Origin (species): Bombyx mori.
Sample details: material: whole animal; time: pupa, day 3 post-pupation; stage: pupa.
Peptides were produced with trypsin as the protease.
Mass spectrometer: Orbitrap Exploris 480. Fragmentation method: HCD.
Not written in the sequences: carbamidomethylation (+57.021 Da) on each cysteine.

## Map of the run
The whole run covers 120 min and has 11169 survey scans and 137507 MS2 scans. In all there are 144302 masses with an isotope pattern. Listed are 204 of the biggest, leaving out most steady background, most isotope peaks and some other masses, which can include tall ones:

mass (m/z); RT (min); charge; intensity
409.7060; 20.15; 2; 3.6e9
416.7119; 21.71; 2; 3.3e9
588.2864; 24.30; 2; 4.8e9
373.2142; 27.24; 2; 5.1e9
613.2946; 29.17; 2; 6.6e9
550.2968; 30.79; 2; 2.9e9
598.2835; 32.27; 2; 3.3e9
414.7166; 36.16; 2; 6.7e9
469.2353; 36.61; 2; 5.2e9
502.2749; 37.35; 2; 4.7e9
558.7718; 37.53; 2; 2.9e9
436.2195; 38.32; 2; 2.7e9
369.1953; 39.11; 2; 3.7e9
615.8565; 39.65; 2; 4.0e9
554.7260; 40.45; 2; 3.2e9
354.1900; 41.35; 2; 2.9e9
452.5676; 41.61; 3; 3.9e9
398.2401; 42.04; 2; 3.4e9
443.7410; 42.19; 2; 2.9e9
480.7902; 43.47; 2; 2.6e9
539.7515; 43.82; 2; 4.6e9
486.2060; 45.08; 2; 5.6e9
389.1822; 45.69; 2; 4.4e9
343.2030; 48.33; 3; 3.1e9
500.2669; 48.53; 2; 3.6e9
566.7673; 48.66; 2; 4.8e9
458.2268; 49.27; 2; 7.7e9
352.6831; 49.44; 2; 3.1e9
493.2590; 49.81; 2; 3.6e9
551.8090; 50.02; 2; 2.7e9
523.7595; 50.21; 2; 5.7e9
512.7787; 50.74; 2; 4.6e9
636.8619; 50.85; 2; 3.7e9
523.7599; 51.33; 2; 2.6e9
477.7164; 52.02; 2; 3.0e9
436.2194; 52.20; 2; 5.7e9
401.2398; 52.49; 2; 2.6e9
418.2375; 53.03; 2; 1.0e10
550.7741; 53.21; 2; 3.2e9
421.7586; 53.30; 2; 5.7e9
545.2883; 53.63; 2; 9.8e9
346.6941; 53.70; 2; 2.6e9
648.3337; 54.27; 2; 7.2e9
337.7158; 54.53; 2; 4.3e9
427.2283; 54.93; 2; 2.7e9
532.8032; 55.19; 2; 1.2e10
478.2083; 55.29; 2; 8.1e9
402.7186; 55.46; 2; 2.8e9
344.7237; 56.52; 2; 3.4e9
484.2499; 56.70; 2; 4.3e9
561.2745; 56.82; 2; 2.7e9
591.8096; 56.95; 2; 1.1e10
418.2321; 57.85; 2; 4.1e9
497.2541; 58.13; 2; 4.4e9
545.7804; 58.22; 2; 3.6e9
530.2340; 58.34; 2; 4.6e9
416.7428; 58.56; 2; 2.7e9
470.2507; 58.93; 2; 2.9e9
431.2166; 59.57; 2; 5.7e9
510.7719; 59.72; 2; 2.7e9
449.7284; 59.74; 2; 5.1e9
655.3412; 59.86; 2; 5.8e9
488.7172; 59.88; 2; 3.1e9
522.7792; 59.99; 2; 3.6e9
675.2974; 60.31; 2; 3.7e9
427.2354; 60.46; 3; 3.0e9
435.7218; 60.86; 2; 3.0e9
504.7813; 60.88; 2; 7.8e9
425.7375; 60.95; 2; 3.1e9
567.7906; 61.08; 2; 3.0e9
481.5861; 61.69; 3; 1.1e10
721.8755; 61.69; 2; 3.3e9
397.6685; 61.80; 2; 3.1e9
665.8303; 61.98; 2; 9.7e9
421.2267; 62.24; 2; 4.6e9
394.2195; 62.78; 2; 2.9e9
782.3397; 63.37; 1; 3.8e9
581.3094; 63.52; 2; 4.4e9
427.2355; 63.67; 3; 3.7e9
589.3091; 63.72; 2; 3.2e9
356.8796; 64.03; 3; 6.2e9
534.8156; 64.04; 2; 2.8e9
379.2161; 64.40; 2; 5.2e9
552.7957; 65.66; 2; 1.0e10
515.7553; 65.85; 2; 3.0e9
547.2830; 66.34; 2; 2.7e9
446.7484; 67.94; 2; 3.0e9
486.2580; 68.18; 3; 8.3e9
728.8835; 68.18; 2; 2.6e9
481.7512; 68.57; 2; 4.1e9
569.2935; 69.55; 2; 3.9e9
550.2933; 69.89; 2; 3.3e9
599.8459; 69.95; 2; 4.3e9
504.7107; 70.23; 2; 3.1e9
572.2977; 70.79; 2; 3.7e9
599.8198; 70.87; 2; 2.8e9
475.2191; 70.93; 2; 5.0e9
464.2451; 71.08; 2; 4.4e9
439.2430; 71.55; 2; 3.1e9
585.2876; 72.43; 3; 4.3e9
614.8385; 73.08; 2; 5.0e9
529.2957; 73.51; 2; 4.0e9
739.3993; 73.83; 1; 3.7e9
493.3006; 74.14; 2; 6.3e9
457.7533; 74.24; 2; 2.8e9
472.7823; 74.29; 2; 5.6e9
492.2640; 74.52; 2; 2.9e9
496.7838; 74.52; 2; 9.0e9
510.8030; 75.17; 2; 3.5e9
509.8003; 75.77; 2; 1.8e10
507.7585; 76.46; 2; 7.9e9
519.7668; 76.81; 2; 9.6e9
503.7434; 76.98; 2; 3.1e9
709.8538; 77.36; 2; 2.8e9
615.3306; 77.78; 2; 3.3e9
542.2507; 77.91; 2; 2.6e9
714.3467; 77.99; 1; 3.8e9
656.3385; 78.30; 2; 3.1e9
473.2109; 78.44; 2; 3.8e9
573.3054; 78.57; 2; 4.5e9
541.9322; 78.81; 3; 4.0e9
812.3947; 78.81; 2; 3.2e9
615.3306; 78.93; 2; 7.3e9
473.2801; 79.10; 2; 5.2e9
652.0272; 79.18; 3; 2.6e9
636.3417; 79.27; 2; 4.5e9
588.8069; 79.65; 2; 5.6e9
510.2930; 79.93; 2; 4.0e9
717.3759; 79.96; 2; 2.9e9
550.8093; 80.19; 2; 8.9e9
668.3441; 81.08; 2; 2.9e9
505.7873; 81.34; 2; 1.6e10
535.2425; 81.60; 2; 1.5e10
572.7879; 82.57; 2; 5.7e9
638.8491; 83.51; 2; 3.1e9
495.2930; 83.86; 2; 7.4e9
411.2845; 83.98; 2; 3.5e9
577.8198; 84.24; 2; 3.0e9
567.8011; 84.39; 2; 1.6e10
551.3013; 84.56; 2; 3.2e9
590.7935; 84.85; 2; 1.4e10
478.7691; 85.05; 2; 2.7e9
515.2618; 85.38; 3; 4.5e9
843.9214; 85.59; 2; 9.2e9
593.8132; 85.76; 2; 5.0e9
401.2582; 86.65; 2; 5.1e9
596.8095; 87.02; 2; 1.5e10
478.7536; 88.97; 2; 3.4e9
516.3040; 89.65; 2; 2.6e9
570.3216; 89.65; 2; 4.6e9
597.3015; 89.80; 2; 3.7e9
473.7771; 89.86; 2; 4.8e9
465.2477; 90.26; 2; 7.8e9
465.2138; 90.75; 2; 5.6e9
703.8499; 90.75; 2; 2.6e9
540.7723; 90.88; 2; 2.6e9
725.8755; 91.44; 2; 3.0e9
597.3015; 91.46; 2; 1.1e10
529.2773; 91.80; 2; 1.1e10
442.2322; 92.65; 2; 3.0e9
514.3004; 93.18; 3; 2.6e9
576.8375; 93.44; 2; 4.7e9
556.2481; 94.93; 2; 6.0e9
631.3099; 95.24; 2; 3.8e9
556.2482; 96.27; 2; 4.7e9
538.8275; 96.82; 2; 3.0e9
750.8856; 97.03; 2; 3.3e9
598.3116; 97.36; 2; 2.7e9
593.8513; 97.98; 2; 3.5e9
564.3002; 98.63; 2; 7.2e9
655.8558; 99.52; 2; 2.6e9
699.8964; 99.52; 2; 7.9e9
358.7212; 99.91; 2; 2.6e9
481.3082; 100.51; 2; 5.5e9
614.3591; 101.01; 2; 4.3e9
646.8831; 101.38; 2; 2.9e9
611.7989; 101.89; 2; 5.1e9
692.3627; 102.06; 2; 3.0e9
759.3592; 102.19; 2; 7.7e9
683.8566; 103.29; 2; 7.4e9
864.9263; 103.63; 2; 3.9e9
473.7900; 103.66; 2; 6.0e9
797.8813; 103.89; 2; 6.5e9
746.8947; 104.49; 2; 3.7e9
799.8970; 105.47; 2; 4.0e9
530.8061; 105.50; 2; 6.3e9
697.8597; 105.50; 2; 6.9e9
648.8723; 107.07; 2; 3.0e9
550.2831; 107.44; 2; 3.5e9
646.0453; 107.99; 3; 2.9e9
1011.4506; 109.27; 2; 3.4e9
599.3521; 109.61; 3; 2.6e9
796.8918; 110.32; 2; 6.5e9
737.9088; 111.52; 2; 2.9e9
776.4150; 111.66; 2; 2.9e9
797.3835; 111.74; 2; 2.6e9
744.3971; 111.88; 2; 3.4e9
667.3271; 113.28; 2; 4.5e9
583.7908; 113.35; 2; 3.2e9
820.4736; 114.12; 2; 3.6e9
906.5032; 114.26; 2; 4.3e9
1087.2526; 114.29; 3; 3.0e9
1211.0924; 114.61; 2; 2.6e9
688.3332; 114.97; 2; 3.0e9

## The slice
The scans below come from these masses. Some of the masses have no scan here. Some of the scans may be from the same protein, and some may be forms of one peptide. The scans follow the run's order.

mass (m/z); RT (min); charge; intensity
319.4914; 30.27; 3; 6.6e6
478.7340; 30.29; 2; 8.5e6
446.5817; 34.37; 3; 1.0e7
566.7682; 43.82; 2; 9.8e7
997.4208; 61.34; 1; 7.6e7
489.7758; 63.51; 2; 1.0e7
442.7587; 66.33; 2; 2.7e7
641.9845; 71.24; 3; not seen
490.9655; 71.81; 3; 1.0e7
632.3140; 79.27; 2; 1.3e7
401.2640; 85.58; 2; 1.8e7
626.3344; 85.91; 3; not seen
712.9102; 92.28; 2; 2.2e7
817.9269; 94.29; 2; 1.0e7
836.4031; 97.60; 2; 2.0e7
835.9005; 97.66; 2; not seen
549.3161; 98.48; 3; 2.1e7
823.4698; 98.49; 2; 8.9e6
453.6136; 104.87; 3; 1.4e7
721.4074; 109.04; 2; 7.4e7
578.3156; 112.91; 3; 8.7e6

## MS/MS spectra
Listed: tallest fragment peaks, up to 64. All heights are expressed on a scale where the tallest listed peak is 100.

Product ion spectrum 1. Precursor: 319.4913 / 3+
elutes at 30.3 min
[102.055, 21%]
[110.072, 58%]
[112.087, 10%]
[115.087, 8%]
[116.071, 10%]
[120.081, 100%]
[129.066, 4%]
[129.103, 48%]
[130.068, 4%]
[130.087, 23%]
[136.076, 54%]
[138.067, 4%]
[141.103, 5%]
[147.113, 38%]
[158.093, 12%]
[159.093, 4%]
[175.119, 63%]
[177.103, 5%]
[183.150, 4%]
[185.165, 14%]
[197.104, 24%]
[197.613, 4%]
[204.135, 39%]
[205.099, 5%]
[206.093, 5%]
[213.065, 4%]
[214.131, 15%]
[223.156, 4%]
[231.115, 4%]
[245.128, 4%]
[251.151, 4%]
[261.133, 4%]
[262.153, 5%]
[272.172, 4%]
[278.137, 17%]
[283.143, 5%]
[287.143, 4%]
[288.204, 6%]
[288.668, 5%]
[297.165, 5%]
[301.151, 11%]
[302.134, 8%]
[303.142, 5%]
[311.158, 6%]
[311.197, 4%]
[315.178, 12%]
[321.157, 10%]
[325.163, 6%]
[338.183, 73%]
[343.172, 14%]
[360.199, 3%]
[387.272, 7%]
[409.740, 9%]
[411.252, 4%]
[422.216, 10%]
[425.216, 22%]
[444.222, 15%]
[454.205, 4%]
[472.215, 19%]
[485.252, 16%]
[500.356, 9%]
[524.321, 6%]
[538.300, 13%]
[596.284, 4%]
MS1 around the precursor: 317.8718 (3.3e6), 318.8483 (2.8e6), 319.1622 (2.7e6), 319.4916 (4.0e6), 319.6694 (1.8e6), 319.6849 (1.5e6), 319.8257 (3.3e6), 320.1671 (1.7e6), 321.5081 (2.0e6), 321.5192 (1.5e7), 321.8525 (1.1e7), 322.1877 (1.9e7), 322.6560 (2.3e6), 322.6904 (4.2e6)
Ion assignments: F immonium = 120.081, y2 = 338.183, y1 = 175.119, Y immonium = 136.076, b2-17 = 197.104, E immonium = 102.055, b4 = 472.215, y3 = 485.252, a4 = 444.222, b2 = 214.131, b3 = 343.172, y1-17 = 158.093, a3 = 315.178, R-17 immonium = 112.087, y2-17 = 321.157, b3-18 = 325.163, b4-18 = 454.205, y4-18 = 596.284
Proposed sequence: GREEFYR
Confidence in the match: fairly confident

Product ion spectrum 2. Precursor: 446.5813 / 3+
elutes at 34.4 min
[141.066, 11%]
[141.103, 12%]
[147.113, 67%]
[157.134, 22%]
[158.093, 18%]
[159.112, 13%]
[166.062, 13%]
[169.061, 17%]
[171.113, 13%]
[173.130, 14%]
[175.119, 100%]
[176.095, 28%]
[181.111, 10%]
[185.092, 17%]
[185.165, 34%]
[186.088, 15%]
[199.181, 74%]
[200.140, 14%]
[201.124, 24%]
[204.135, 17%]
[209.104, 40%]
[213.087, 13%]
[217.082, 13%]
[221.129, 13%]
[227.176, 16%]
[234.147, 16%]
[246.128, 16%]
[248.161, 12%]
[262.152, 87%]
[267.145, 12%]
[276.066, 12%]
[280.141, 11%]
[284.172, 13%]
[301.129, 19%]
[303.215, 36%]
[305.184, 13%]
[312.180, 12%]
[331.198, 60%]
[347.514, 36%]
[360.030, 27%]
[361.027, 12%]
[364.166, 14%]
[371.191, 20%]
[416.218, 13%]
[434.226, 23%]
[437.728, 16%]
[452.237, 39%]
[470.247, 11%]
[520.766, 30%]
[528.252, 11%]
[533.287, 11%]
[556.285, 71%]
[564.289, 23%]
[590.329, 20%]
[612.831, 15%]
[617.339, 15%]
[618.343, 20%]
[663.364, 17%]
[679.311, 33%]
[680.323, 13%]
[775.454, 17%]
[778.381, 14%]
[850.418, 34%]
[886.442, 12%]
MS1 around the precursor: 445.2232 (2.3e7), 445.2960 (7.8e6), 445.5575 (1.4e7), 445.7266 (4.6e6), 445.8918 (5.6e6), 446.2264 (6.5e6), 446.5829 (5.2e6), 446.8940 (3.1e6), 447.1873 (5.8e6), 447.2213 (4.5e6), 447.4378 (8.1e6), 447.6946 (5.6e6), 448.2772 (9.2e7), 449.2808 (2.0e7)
Ion assignments: y1 = 175.119, y2 = 262.152, a2 = 199.181, y10^2 = 556.285, y8^2 = 452.237, y9^3 = 347.514, y9^2 = 520.766, y10^3 = 371.191, y1-17 = 158.093, b2 = 227.176, y11^2 = 612.831, y8-17 = 886.442, y4^2 = 267.145, internal-AHA = 280.141
Proposed sequence: LIAHALADRDSR
Confidence in the match: confident

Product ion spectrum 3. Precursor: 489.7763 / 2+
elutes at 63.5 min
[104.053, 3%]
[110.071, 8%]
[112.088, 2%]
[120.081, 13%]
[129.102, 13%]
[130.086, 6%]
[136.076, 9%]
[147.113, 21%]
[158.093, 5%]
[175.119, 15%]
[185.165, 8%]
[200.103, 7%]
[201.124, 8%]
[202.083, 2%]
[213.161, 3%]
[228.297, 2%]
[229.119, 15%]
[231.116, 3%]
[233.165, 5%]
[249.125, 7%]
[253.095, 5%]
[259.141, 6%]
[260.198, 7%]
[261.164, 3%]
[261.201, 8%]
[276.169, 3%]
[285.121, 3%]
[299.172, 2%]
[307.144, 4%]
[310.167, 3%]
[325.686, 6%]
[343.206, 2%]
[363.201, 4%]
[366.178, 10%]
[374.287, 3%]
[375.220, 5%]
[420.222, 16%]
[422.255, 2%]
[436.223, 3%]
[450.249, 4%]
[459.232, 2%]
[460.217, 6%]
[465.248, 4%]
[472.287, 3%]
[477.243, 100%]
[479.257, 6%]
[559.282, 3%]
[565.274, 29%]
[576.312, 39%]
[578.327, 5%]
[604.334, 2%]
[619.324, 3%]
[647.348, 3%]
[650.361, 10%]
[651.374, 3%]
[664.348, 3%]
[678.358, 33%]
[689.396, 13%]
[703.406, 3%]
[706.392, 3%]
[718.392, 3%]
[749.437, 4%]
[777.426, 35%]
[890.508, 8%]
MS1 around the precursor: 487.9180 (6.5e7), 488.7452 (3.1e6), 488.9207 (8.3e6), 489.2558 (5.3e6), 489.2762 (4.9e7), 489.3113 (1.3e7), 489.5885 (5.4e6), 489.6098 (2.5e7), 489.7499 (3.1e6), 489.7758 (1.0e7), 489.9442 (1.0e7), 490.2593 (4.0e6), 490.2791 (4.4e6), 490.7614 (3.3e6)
Ion assignments: y1 = 147.113, y1-18 = 129.102, F immonium = 120.081, y1-17 = 130.086, a2 = 233.165, y2 = 307.144, y5^2 = 310.167, y6 = 718.392, y5 = 619.324, b2 = 261.164
Proposed sequence: IFVAQICK
Confidence in the match: leaning

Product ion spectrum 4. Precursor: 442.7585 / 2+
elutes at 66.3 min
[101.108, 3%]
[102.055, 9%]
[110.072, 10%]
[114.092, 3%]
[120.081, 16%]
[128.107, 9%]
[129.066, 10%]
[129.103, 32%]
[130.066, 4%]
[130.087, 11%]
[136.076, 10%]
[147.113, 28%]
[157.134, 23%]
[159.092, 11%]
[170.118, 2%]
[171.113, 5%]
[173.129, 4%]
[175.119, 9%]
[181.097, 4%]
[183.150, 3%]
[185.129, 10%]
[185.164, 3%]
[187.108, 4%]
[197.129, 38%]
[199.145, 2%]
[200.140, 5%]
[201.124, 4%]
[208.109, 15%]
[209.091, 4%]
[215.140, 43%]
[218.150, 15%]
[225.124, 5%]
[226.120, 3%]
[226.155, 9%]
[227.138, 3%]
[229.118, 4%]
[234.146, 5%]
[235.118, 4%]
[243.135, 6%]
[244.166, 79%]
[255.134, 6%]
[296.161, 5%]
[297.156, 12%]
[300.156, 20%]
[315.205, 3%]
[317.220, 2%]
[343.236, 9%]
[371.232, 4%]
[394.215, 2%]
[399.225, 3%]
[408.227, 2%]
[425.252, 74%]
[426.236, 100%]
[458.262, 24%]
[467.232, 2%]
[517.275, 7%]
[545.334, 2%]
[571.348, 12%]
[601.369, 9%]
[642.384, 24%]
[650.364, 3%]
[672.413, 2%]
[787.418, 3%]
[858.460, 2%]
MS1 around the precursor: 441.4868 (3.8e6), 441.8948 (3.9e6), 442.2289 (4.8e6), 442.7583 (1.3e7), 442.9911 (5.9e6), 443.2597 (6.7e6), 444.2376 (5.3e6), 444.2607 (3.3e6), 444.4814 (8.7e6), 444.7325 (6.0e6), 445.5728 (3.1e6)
Ion assignments: y2 = 244.166, a2 = 215.140, y1-18 = 129.103, y1 = 147.113, y6 = 642.384, y4 = 458.262, internal-AID = 300.156, y5 = 571.348, y1-17 = 130.087, y2-18 = 226.155, y3 = 343.236, a1 = 102.055, b2 = 243.135, b2-18 = 225.124, b3-18 = 296.161, y2-17 = 227.138, internal-AIDV = 399.225, K immonium = 101.108
Proposed sequence: EIAIDVPK
Confidence in the match: confident

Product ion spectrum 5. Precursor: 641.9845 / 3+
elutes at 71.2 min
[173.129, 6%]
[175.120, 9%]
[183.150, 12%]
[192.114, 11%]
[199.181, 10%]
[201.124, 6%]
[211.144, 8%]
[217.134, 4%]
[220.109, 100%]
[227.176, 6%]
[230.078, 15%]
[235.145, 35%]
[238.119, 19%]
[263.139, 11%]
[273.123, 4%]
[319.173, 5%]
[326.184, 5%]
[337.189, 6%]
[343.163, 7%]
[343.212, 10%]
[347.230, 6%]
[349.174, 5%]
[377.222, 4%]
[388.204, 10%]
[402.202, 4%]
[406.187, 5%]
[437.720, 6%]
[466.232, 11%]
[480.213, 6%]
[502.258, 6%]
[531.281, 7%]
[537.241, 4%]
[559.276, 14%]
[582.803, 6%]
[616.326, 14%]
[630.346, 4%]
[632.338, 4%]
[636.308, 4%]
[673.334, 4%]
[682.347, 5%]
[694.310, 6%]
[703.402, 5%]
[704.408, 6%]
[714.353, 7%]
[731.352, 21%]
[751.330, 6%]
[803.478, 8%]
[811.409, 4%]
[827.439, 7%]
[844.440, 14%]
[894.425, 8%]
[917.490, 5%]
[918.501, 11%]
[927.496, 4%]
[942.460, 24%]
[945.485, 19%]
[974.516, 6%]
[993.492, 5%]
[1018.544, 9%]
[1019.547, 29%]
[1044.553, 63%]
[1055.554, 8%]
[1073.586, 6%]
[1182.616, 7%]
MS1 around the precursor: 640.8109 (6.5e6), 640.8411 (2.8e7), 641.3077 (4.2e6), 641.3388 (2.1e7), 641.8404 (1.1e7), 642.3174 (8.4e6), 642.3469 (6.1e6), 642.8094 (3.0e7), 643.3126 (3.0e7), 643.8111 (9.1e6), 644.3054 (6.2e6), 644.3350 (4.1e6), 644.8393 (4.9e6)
Ion assignments: -
Proposed sequence: none found

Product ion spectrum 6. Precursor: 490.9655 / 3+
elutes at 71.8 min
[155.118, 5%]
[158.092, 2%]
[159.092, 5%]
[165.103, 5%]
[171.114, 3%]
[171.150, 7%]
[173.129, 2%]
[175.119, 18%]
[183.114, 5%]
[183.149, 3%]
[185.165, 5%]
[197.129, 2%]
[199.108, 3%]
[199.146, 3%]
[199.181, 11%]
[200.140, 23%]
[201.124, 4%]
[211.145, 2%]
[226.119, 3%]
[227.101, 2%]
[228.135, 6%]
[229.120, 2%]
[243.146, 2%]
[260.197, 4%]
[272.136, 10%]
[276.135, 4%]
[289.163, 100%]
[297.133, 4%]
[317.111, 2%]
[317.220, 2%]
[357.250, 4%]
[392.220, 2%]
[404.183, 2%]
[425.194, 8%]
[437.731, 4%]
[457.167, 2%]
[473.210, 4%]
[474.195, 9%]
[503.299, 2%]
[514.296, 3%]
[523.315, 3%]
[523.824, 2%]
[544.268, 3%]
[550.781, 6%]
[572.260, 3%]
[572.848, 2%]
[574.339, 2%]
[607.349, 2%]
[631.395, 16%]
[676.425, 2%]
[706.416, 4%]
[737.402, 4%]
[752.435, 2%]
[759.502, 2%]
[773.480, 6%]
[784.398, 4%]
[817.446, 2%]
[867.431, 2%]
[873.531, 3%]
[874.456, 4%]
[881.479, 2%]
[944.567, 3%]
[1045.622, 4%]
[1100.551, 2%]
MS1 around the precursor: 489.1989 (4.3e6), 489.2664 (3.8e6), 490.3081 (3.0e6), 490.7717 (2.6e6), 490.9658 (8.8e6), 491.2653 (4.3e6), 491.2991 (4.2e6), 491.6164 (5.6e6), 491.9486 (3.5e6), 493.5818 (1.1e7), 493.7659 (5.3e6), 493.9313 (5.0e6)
Ion assignments: a2 = 200.140, y1 = 175.119, y5 = 631.395, b2 = 228.135, y9 = 1045.622, y7 = 873.531, y8 = 944.567, y9^2 = 523.315, y6 = 759.502, y1-17 = 158.092, y10^2 = 572.848
Proposed sequence: NIVVTANKPIVFR
Confidence in the match: confident

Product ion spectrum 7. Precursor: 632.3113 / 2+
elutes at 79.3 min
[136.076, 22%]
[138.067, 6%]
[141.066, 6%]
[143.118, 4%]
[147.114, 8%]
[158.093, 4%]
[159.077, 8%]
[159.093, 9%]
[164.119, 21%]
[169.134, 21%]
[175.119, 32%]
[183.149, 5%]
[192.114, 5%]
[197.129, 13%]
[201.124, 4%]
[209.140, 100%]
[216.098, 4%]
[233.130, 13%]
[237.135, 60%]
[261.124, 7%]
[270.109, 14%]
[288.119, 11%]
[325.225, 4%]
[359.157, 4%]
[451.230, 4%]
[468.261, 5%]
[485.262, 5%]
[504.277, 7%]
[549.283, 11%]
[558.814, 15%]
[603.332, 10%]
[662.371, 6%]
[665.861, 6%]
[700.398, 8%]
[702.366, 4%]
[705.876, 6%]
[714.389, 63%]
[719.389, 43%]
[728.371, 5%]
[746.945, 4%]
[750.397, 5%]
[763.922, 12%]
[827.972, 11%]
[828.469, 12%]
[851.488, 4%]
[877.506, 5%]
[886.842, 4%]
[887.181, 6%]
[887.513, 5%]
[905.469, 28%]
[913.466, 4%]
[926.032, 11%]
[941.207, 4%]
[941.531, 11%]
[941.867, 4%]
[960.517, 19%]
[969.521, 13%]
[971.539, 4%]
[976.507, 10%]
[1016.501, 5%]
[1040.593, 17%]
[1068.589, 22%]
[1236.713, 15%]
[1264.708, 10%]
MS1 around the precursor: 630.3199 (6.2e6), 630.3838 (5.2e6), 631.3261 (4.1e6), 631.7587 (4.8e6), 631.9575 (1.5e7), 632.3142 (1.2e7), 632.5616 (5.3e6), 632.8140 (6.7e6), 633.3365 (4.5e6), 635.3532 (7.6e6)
Ion assignments: y6 = 719.389, y1 = 175.119, y7 = 905.469, b3-18 = 270.109, y4 = 549.283, b3 = 288.119, y8 = 976.507, W immonium = 159.093, b2 = 159.077, y5 = 662.371, b2-18 = 141.066, b4 = 359.157, y1-17 = 158.093, y6-17 = 702.366
Proposed sequence: ASEAWGITCLR
Confidence in the match: confident

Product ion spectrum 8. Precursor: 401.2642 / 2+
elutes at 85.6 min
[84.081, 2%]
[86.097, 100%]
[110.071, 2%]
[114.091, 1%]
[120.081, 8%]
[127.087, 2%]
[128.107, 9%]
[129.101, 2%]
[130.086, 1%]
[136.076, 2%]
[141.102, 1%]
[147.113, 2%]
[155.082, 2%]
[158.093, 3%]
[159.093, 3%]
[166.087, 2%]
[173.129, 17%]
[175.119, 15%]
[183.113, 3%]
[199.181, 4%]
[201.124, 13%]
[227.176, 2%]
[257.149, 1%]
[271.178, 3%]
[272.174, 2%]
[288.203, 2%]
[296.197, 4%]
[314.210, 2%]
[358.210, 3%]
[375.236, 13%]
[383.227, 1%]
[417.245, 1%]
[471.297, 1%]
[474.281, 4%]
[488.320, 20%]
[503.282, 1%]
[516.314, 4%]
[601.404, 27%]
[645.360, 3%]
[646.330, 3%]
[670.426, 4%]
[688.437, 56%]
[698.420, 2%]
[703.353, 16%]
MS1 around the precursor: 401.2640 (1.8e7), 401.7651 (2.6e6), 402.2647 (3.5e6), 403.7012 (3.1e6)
Ion assignments: L/I immonium = 86.097, y6 = 688.437, y5 = 601.404, y4 = 488.320, a2 = 173.129, y1 = 175.119, b2 = 201.124, y3 = 375.236, b3-18 = 296.197, internal-LL-28 = 199.181, y6-18 = 670.426, y1-17 = 158.093, y2-17 = 271.178, y3-17 = 358.210, b2-18 = 183.113, y2 = 288.203, b3 = 314.210, internal-LL = 227.176, y4-17 = 471.297
Proposed sequence: ISLLSLR
Confidence in the match: confident

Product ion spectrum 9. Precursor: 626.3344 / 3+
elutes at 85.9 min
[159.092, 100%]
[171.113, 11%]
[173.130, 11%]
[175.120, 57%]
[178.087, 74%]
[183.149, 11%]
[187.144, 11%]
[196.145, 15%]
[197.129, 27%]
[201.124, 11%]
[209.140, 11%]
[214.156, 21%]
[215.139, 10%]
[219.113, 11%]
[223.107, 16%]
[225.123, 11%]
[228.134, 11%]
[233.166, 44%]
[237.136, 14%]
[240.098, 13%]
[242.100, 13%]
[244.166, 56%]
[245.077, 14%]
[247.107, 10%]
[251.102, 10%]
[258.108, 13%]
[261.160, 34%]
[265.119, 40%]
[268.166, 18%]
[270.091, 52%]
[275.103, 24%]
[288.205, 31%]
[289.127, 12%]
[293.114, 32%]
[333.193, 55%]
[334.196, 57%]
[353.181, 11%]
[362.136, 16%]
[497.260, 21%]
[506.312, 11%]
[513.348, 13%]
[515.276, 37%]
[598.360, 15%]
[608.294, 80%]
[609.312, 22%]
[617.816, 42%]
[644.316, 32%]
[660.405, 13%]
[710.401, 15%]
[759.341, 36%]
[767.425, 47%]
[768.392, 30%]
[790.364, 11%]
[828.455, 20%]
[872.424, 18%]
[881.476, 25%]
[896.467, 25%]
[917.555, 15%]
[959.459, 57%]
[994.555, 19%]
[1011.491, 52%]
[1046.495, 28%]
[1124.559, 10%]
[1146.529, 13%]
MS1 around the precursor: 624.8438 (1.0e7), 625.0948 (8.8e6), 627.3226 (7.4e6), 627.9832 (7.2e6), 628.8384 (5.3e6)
Ion assignments: -
Proposed sequence: not identified

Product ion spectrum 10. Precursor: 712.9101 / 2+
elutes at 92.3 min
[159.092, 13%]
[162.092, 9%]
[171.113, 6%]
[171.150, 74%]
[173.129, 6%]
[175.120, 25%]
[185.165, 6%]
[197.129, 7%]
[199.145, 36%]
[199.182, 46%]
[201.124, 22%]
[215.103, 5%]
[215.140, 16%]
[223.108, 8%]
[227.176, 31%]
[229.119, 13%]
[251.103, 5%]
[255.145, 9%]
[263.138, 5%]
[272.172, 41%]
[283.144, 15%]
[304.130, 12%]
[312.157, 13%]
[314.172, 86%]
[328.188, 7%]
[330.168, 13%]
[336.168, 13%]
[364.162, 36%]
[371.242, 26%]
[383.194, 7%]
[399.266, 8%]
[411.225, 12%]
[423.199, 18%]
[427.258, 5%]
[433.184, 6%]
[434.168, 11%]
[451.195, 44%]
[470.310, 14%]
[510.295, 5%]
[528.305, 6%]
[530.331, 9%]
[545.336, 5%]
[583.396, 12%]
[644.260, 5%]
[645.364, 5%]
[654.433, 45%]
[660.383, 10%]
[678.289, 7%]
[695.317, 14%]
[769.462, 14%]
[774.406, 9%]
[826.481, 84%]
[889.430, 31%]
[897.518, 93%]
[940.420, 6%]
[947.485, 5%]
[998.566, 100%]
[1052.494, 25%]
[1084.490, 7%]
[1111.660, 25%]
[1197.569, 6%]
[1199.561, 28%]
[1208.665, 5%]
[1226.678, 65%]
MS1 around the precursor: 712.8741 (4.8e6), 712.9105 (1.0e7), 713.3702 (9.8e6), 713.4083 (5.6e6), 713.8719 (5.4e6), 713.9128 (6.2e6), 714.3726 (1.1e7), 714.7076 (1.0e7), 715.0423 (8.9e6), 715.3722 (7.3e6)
Ion assignments: y10 = 998.566, y9 = 897.518, b3 = 314.172, y8 = 826.481, a2 = 171.150, y12 = 1226.678, y6 = 654.433, y2 = 272.172, b2 = 199.145, y3 = 371.242, y11 = 1111.660, y1 = 175.120, internal-DL-28 = 201.124, internal-LT = 215.140, y4 = 470.310, y7 = 769.462, internal-DLT-18 = 312.157, internal-DL = 229.119, internal-DLT = 330.168, y5 = 583.396, y2-17 = 255.145, internal-VP = 197.129, internal-VDL = 328.188, b5 = 528.305, y12-18 = 1208.665, internal-VD = 215.103, b4 = 427.258, b5-18 = 510.295
Proposed sequence: VVDLTAGDALVVPR
Confidence in the match: confident
Probably co-isolated: LLFYDEDGNLVK, 2+, precursor 713.37. Ions: b2 = 227.176, y5 = 530.331, y7 = 774.406, y8 = 889.430, y9 = 1052.494, y10 = 1199.561

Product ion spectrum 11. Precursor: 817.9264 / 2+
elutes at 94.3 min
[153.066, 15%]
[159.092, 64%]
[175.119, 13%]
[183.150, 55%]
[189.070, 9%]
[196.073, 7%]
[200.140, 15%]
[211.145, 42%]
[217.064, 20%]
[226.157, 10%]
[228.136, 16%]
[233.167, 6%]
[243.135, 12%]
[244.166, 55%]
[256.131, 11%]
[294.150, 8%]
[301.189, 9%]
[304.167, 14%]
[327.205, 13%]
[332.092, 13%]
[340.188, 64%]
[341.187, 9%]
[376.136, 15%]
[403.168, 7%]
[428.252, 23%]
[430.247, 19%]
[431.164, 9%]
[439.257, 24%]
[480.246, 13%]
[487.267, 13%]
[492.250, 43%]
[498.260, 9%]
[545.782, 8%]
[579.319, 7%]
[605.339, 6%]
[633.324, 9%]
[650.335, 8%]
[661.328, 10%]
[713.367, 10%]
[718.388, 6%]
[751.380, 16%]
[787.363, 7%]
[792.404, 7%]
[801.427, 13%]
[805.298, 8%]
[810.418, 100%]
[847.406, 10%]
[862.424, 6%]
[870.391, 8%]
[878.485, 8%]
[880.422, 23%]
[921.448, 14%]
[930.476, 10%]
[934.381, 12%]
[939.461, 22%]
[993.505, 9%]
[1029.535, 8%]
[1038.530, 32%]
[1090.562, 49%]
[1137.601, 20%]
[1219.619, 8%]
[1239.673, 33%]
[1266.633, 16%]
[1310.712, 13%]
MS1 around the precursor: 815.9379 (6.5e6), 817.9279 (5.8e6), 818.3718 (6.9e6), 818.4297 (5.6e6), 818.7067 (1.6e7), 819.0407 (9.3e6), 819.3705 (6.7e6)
Ion assignments: y7 = 810.418, W immonium = 159.092, internal-PLE = 340.188, y2 = 244.166, y9 = 1038.530, internal-PLEV = 439.257, y8 = 939.461, y10 = 1137.601, a3 = 228.136, y11 = 1266.633, y8-18 = 921.448, y4 = 487.267, b5-18 = 480.246, b3 = 256.131, y2-18 = 226.157, y6 = 713.367, y3 = 301.189, b5 = 498.260, y7-18 = 792.404, b6-18 = 579.319
Proposed sequence: SAPLEVVEPPEWGPK
Confidence in the match: confident

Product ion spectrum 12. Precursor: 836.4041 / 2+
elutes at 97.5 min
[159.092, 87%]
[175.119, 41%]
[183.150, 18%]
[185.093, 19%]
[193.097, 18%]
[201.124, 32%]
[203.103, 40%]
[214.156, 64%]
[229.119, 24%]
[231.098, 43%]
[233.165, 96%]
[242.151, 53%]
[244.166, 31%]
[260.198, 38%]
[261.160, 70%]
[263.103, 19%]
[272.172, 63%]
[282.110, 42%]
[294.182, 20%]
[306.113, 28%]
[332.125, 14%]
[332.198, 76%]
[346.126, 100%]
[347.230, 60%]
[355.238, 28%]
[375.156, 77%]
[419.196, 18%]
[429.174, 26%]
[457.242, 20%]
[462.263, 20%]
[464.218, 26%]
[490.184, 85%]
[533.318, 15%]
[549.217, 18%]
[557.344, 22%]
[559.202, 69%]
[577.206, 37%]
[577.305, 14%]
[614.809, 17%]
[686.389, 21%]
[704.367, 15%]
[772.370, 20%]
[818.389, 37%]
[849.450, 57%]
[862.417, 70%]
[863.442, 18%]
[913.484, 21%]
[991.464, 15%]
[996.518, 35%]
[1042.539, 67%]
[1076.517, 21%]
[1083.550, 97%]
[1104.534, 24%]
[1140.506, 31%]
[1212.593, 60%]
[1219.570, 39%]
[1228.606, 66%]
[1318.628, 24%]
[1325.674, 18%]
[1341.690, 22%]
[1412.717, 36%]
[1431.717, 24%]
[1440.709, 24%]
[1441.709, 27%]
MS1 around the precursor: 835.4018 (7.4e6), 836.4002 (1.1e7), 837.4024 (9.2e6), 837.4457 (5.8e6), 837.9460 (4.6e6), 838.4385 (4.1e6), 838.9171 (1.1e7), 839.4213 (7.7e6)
Ion assignments: b3 = 346.126, y9 = 1083.550, y2 = 272.172, y10 = 1212.593, y7 = 849.450, b2 = 231.098, y1 = 175.119, a2 = 203.103, y8 = 996.518, y12 iso1 = 1441.709, y12 = 1440.709, y5 = 557.344, y6 = 686.389, y11 = 1325.674
Proposed sequence: TEDLESFYETAIPR picked at isotope +1
Confidence in the match: confident

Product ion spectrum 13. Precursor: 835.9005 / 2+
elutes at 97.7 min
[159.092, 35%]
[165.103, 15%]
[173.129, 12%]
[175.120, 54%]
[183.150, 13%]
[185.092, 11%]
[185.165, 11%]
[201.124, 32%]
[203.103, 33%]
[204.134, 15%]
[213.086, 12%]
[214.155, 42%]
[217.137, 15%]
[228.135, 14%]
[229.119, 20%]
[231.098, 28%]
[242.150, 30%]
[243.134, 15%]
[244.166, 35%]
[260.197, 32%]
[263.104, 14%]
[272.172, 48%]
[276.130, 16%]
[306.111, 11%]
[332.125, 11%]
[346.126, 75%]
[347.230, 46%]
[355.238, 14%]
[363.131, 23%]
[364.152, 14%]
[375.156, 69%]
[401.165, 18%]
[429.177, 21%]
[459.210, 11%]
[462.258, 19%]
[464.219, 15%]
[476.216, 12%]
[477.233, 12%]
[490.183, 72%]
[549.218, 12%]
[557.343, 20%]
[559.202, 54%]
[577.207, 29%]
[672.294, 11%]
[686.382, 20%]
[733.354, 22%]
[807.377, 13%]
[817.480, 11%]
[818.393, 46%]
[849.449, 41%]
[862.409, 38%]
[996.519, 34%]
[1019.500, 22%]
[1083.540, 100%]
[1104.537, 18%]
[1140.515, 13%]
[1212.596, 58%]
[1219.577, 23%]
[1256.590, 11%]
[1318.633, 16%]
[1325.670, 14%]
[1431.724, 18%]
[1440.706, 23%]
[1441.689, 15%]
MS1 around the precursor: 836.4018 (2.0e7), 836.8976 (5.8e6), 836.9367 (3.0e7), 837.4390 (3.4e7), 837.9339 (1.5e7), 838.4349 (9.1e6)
Ion assignments: y9 = 1083.540, b3 = 346.126, y10 = 1212.596, y1 = 175.120, y2 = 272.172, y7 = 849.449, y8 = 996.519, a2 = 203.103, b2 = 231.098, y12 = 1440.706, y5 = 557.343, y6 = 686.382, internal-ESF = 364.152, y11 = 1325.670, internal-LESF = 477.233, b2-18 = 213.086, b4 = 459.210
Proposed sequence: TEDLESFYETAIPR
Confidence in the match: confident

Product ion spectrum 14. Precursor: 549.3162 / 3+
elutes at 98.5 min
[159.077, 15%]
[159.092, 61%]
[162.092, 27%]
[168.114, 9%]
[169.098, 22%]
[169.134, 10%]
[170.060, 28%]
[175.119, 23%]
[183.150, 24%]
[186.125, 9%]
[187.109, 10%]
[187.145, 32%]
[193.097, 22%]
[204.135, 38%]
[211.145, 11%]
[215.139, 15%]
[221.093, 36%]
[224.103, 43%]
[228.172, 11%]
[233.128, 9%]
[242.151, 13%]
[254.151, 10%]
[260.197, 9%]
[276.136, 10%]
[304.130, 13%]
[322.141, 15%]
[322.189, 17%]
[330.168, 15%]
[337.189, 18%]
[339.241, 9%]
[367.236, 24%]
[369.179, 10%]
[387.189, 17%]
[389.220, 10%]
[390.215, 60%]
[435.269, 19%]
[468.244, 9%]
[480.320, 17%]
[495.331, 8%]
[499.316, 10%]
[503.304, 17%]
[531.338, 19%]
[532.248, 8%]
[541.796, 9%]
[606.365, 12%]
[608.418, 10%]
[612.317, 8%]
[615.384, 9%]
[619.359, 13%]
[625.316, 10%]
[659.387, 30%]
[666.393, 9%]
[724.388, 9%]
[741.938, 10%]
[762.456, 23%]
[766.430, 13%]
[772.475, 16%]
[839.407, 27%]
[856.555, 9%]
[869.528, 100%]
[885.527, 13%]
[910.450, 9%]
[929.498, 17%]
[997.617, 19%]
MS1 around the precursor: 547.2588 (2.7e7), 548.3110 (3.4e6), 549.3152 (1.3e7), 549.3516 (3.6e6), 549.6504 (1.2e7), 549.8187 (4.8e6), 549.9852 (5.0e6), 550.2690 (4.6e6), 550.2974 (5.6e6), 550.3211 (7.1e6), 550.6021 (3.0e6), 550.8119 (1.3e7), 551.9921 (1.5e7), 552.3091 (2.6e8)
Ion assignments: y8 = 869.528, W immonium = 159.092, y3 = 390.215, y2 = 204.135, b2 = 221.093, internal-TI-28 = 187.145, y6 = 659.387, internal-PLGV = 367.236, internal-PL-28 = 183.150, a2 = 193.097, y8^2 = 435.269, y9 = 997.617, internal-GTID = 387.189, y4 = 503.304, internal-PLGVI = 480.320, y7 = 772.475, internal-TI = 215.139, b3 = 322.141, internal-TID = 330.168, internal-GT = 159.077, b3-18 = 304.130, y11^2 = 606.365, internal-PL = 211.145, internal-VK = 228.172, y2-17 = 187.109, y9^2 = 499.316, y14^2 = 741.938, internal-KPL = 339.241, y2-18 = 186.125, b5-18 = 532.248
Proposed sequence: YGTIDVKPLGVIWGK
Confidence in the match: confident

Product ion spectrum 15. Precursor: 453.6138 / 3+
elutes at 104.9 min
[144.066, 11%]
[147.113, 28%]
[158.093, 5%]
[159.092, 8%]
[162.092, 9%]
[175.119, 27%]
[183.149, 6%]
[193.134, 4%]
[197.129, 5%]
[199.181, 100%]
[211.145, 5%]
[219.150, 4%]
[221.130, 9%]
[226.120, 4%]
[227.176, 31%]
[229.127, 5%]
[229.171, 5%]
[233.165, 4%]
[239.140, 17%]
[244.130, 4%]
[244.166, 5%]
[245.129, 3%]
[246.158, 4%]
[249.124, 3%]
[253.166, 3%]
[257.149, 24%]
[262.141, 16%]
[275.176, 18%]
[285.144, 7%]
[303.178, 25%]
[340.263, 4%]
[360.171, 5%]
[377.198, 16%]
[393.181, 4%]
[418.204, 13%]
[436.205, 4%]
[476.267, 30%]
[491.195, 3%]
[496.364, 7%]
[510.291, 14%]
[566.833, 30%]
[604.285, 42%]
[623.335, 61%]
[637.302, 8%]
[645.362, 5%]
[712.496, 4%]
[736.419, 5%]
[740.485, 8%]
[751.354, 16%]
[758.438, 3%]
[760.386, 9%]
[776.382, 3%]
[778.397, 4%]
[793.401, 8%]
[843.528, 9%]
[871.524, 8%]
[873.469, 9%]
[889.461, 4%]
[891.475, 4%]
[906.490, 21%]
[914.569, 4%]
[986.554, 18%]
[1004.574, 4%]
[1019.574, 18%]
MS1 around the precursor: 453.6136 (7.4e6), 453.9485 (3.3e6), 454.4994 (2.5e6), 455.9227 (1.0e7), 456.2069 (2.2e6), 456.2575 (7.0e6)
Ion assignments: a2 = 199.181, b2 = 227.176, y9^2 = 566.833, y1 = 147.113, y7 = 906.490, y8 = 1019.574, y2 = 262.141, y8^2 = 510.291, y5 = 637.302, y6 = 793.401, internal-LLIR = 496.364, y3 = 393.181, b3 = 340.263, y7-17 = 889.461, y2-18 = 244.130, internal-PFMD = 491.195, y6-17 = 776.382
Proposed sequence: LILLIRPFMDK
Confidence in the match: confident

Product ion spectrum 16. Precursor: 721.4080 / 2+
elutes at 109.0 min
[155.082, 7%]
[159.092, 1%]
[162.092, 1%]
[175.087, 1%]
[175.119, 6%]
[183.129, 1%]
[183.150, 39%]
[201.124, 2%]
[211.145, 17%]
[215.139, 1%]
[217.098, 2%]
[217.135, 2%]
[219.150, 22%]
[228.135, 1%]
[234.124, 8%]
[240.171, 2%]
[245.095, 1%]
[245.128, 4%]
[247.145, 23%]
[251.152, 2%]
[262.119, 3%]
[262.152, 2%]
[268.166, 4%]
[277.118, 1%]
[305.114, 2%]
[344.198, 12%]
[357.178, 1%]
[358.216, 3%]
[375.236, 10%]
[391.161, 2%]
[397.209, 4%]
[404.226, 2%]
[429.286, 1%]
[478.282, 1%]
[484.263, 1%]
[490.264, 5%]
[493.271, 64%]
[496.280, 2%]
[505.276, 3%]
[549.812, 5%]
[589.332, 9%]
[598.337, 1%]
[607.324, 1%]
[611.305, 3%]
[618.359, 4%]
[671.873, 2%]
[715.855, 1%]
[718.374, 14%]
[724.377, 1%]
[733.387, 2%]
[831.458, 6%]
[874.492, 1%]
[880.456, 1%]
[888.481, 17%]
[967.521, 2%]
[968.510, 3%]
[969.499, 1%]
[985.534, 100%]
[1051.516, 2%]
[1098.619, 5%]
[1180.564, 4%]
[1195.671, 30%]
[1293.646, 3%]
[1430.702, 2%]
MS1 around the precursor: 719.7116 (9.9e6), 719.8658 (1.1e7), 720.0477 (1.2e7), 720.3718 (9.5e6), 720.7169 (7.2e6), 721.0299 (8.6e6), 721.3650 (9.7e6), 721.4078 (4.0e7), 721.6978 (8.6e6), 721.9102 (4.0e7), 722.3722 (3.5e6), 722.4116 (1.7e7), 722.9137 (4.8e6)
Ion assignments: y9 = 985.534, y9^2 = 493.271, internal-PL-28 = 183.150, y11 = 1195.671, b2 = 247.145, a2 = 219.150, y8 = 888.481, internal-PL = 211.145, y6 = 718.374, b3 = 344.198, y3 = 375.236, y5 = 589.332, internal-PG = 155.082, y7 = 831.458, y1 = 175.119, y10 = 1098.619, y4 = 490.264, y10^2 = 549.812, internal-LPG = 268.166, y2-17 = 245.128, internal-PGIE = 397.209, internal-PGIEVD = 611.305, y9-17 = 968.510, internal-FPL = 358.216, y12^2 = 671.873, y9-18 = 967.521, internal-IS = 201.124, y2 = 262.152, internal-PGIEV = 496.280, y9-18^2 = 484.263, y11^2 = 598.337
Proposed sequence: VFPLPGIEVDISR
Confidence in the match: confident
Probably co-isolated: NFELNIHLEGNFDLTGATR, 3+, precursor 721.03. Ions: b2 = 262.119, b3 = 391.161, y4 = 404.226, y5 = 505.276, y6 = 618.359, y7 = 733.387, y8 = 880.456, y10 = 1051.516, y11 = 1180.564, y12 = 1293.646, y13 = 1430.702

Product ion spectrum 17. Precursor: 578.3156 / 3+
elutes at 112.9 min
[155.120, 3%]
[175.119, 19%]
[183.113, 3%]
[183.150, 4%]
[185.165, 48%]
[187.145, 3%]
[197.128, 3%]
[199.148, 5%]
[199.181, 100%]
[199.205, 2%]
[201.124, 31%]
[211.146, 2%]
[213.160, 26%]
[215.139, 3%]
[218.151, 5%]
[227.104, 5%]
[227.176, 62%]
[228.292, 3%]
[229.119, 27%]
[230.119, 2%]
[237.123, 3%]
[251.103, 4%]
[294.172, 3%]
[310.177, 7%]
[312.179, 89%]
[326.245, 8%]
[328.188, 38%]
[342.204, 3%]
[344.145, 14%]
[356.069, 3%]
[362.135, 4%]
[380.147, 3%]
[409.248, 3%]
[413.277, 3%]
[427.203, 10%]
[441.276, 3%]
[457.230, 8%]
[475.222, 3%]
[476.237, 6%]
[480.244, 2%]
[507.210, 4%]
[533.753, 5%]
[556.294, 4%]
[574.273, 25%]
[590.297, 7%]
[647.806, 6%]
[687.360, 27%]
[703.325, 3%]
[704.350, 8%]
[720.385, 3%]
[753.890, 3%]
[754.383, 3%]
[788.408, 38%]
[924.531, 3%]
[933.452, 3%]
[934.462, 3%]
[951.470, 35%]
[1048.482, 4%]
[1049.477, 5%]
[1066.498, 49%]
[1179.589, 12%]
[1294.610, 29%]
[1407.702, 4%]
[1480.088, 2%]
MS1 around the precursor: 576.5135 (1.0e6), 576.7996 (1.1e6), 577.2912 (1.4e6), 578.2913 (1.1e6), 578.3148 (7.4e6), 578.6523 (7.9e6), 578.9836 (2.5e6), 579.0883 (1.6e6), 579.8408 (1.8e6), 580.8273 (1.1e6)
Ion assignments: a2 = 199.181, y2 = 312.179, b2 = 227.176, y8 = 1066.498, internal-LV-28 = 185.165, internal-VLD = 328.188, y6 = 788.408, y7 = 951.470, internal-LD-28 = 201.124, y10 = 1294.610, y5 = 687.360, internal-LD = 229.119, internal-LV = 213.160, y4 = 574.273, y1 = 175.119, internal-DID = 344.145, y9 = 1179.589, y3 = 427.203, y11^2 = 704.350, b3 = 326.245, internal-LDID = 457.230, y9^2 = 590.297, y10^2 = 647.806, y7^2 = 476.237, y8-17 = 1049.477, y8^2 = 533.753, y11 = 1407.702, y8-18 = 1048.482, internal-DIDY = 507.210, internal-DYT-18 = 362.135, internal-TL-28 = 187.145, internal-LDI = 342.204, y7-18 iso1 = 934.462, internal-TL = 215.139, internal-DYT = 380.147, y7-18 = 933.452, internal-TL-18 = 197.128, y12^2 = 753.890
Proposed sequence: LLVLDIDYTLFDHR
Confidence in the match: confident

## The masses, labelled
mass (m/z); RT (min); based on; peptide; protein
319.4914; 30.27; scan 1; GREEFYR; Ig-like domain-containing protein (A0A8R2R1U7)
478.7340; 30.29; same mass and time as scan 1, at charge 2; GREEFYR; Ig-like domain-containing protein (A0A8R2R1U7)
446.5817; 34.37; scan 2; LIAHALADRDSR; Band 7 domain-containing protein (A0A8R2R6Q3)
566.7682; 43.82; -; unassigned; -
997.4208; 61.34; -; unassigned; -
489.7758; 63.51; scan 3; IFVAQICK (uncertain); JmjC domain-containing protein (A0A8R2AML1), if the peptide is right
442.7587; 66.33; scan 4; EIAIDVPK; Band 7 domain-containing protein (A0A8R2R6Q3)
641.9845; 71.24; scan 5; unassigned; -
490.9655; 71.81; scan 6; NIVVTANKPIVFR; JmjC domain-containing protein (A0A8R2AML1)
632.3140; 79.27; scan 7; ASEAWGITCLR; Band 7 domain-containing protein (A0A8R2R6Q3)
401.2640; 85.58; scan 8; ISLLSLR; CRAL-TRIO domain-containing protein (A0A8R2AIR7)
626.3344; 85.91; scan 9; unassigned; -
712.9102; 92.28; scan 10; VVDLTAGDALVVPR; JmjC domain-containing protein (A0A8R2AML1)
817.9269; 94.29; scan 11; SAPLEVVEPPEWGPK; Ig-like domain-containing protein (A0A8R2R1U7)
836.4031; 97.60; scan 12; TEDLESFYETAIPR picked at isotope +1; CRAL-TRIO domain-containing protein (A0A8R2AIR7)
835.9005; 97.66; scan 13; TEDLESFYETAIPR; CRAL-TRIO domain-containing protein (A0A8R2AIR7)
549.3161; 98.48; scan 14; YGTIDVKPLGVIWGK; Ubiquitin-like domain-containing CTD phosphatase 1 (A0A8R1WGY7)
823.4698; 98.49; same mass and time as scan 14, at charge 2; YGTIDVKPLGVIWGK; Ubiquitin-like domain-containing CTD phosphatase 1 (A0A8R1WGY7)
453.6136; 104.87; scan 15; LILLIRPFMDK; CRAL-TRIO domain-containing protein (A0A8R2AIR7)
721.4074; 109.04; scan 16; VFPLPGIEVDISR; Ig-like domain-containing protein (A0A8R2R1U7)
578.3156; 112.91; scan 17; LLVLDIDYTLFDHR; Ubiquitin-like domain-containing CTD phosphatase 1 (A0A8R1WGY7)

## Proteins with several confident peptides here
- Scans 1, 11 and 16: 3 peptides of Ig-like domain-containing protein (A0A8R2R1U7). These scans cover residues 67-73, 84-96 and 132-146 of its 342 residues.
- Scans 2, 4 and 7: 3 peptides of Band 7 domain-containing protein (A0A8R2R6Q3). These scans cover residues 91-98, 174-184 and 270-281 of its 405 residues.
- Scans 6 and 10: 2 peptides of JmjC domain-containing protein (101747156, A0A8R2AML1). These scans cover residues 11-23 and 202-215 of its 406 residues. Scan 3 may belong here too.
- Scans 8, 12, 13 and 15: 3 peptides of CRAL-TRIO domain-containing protein (A0A8R2AIR7). These scans cover residues 169-175, 204-214 and 226-239 of its 301 residues.
- Scans 14 and 17: 2 peptides of Ubiquitin-like domain-containing CTD phosphatase 1 (101735460, A0A8R1WGY7). These scans cover residues 144-157 and 229-243 of its 339 residues.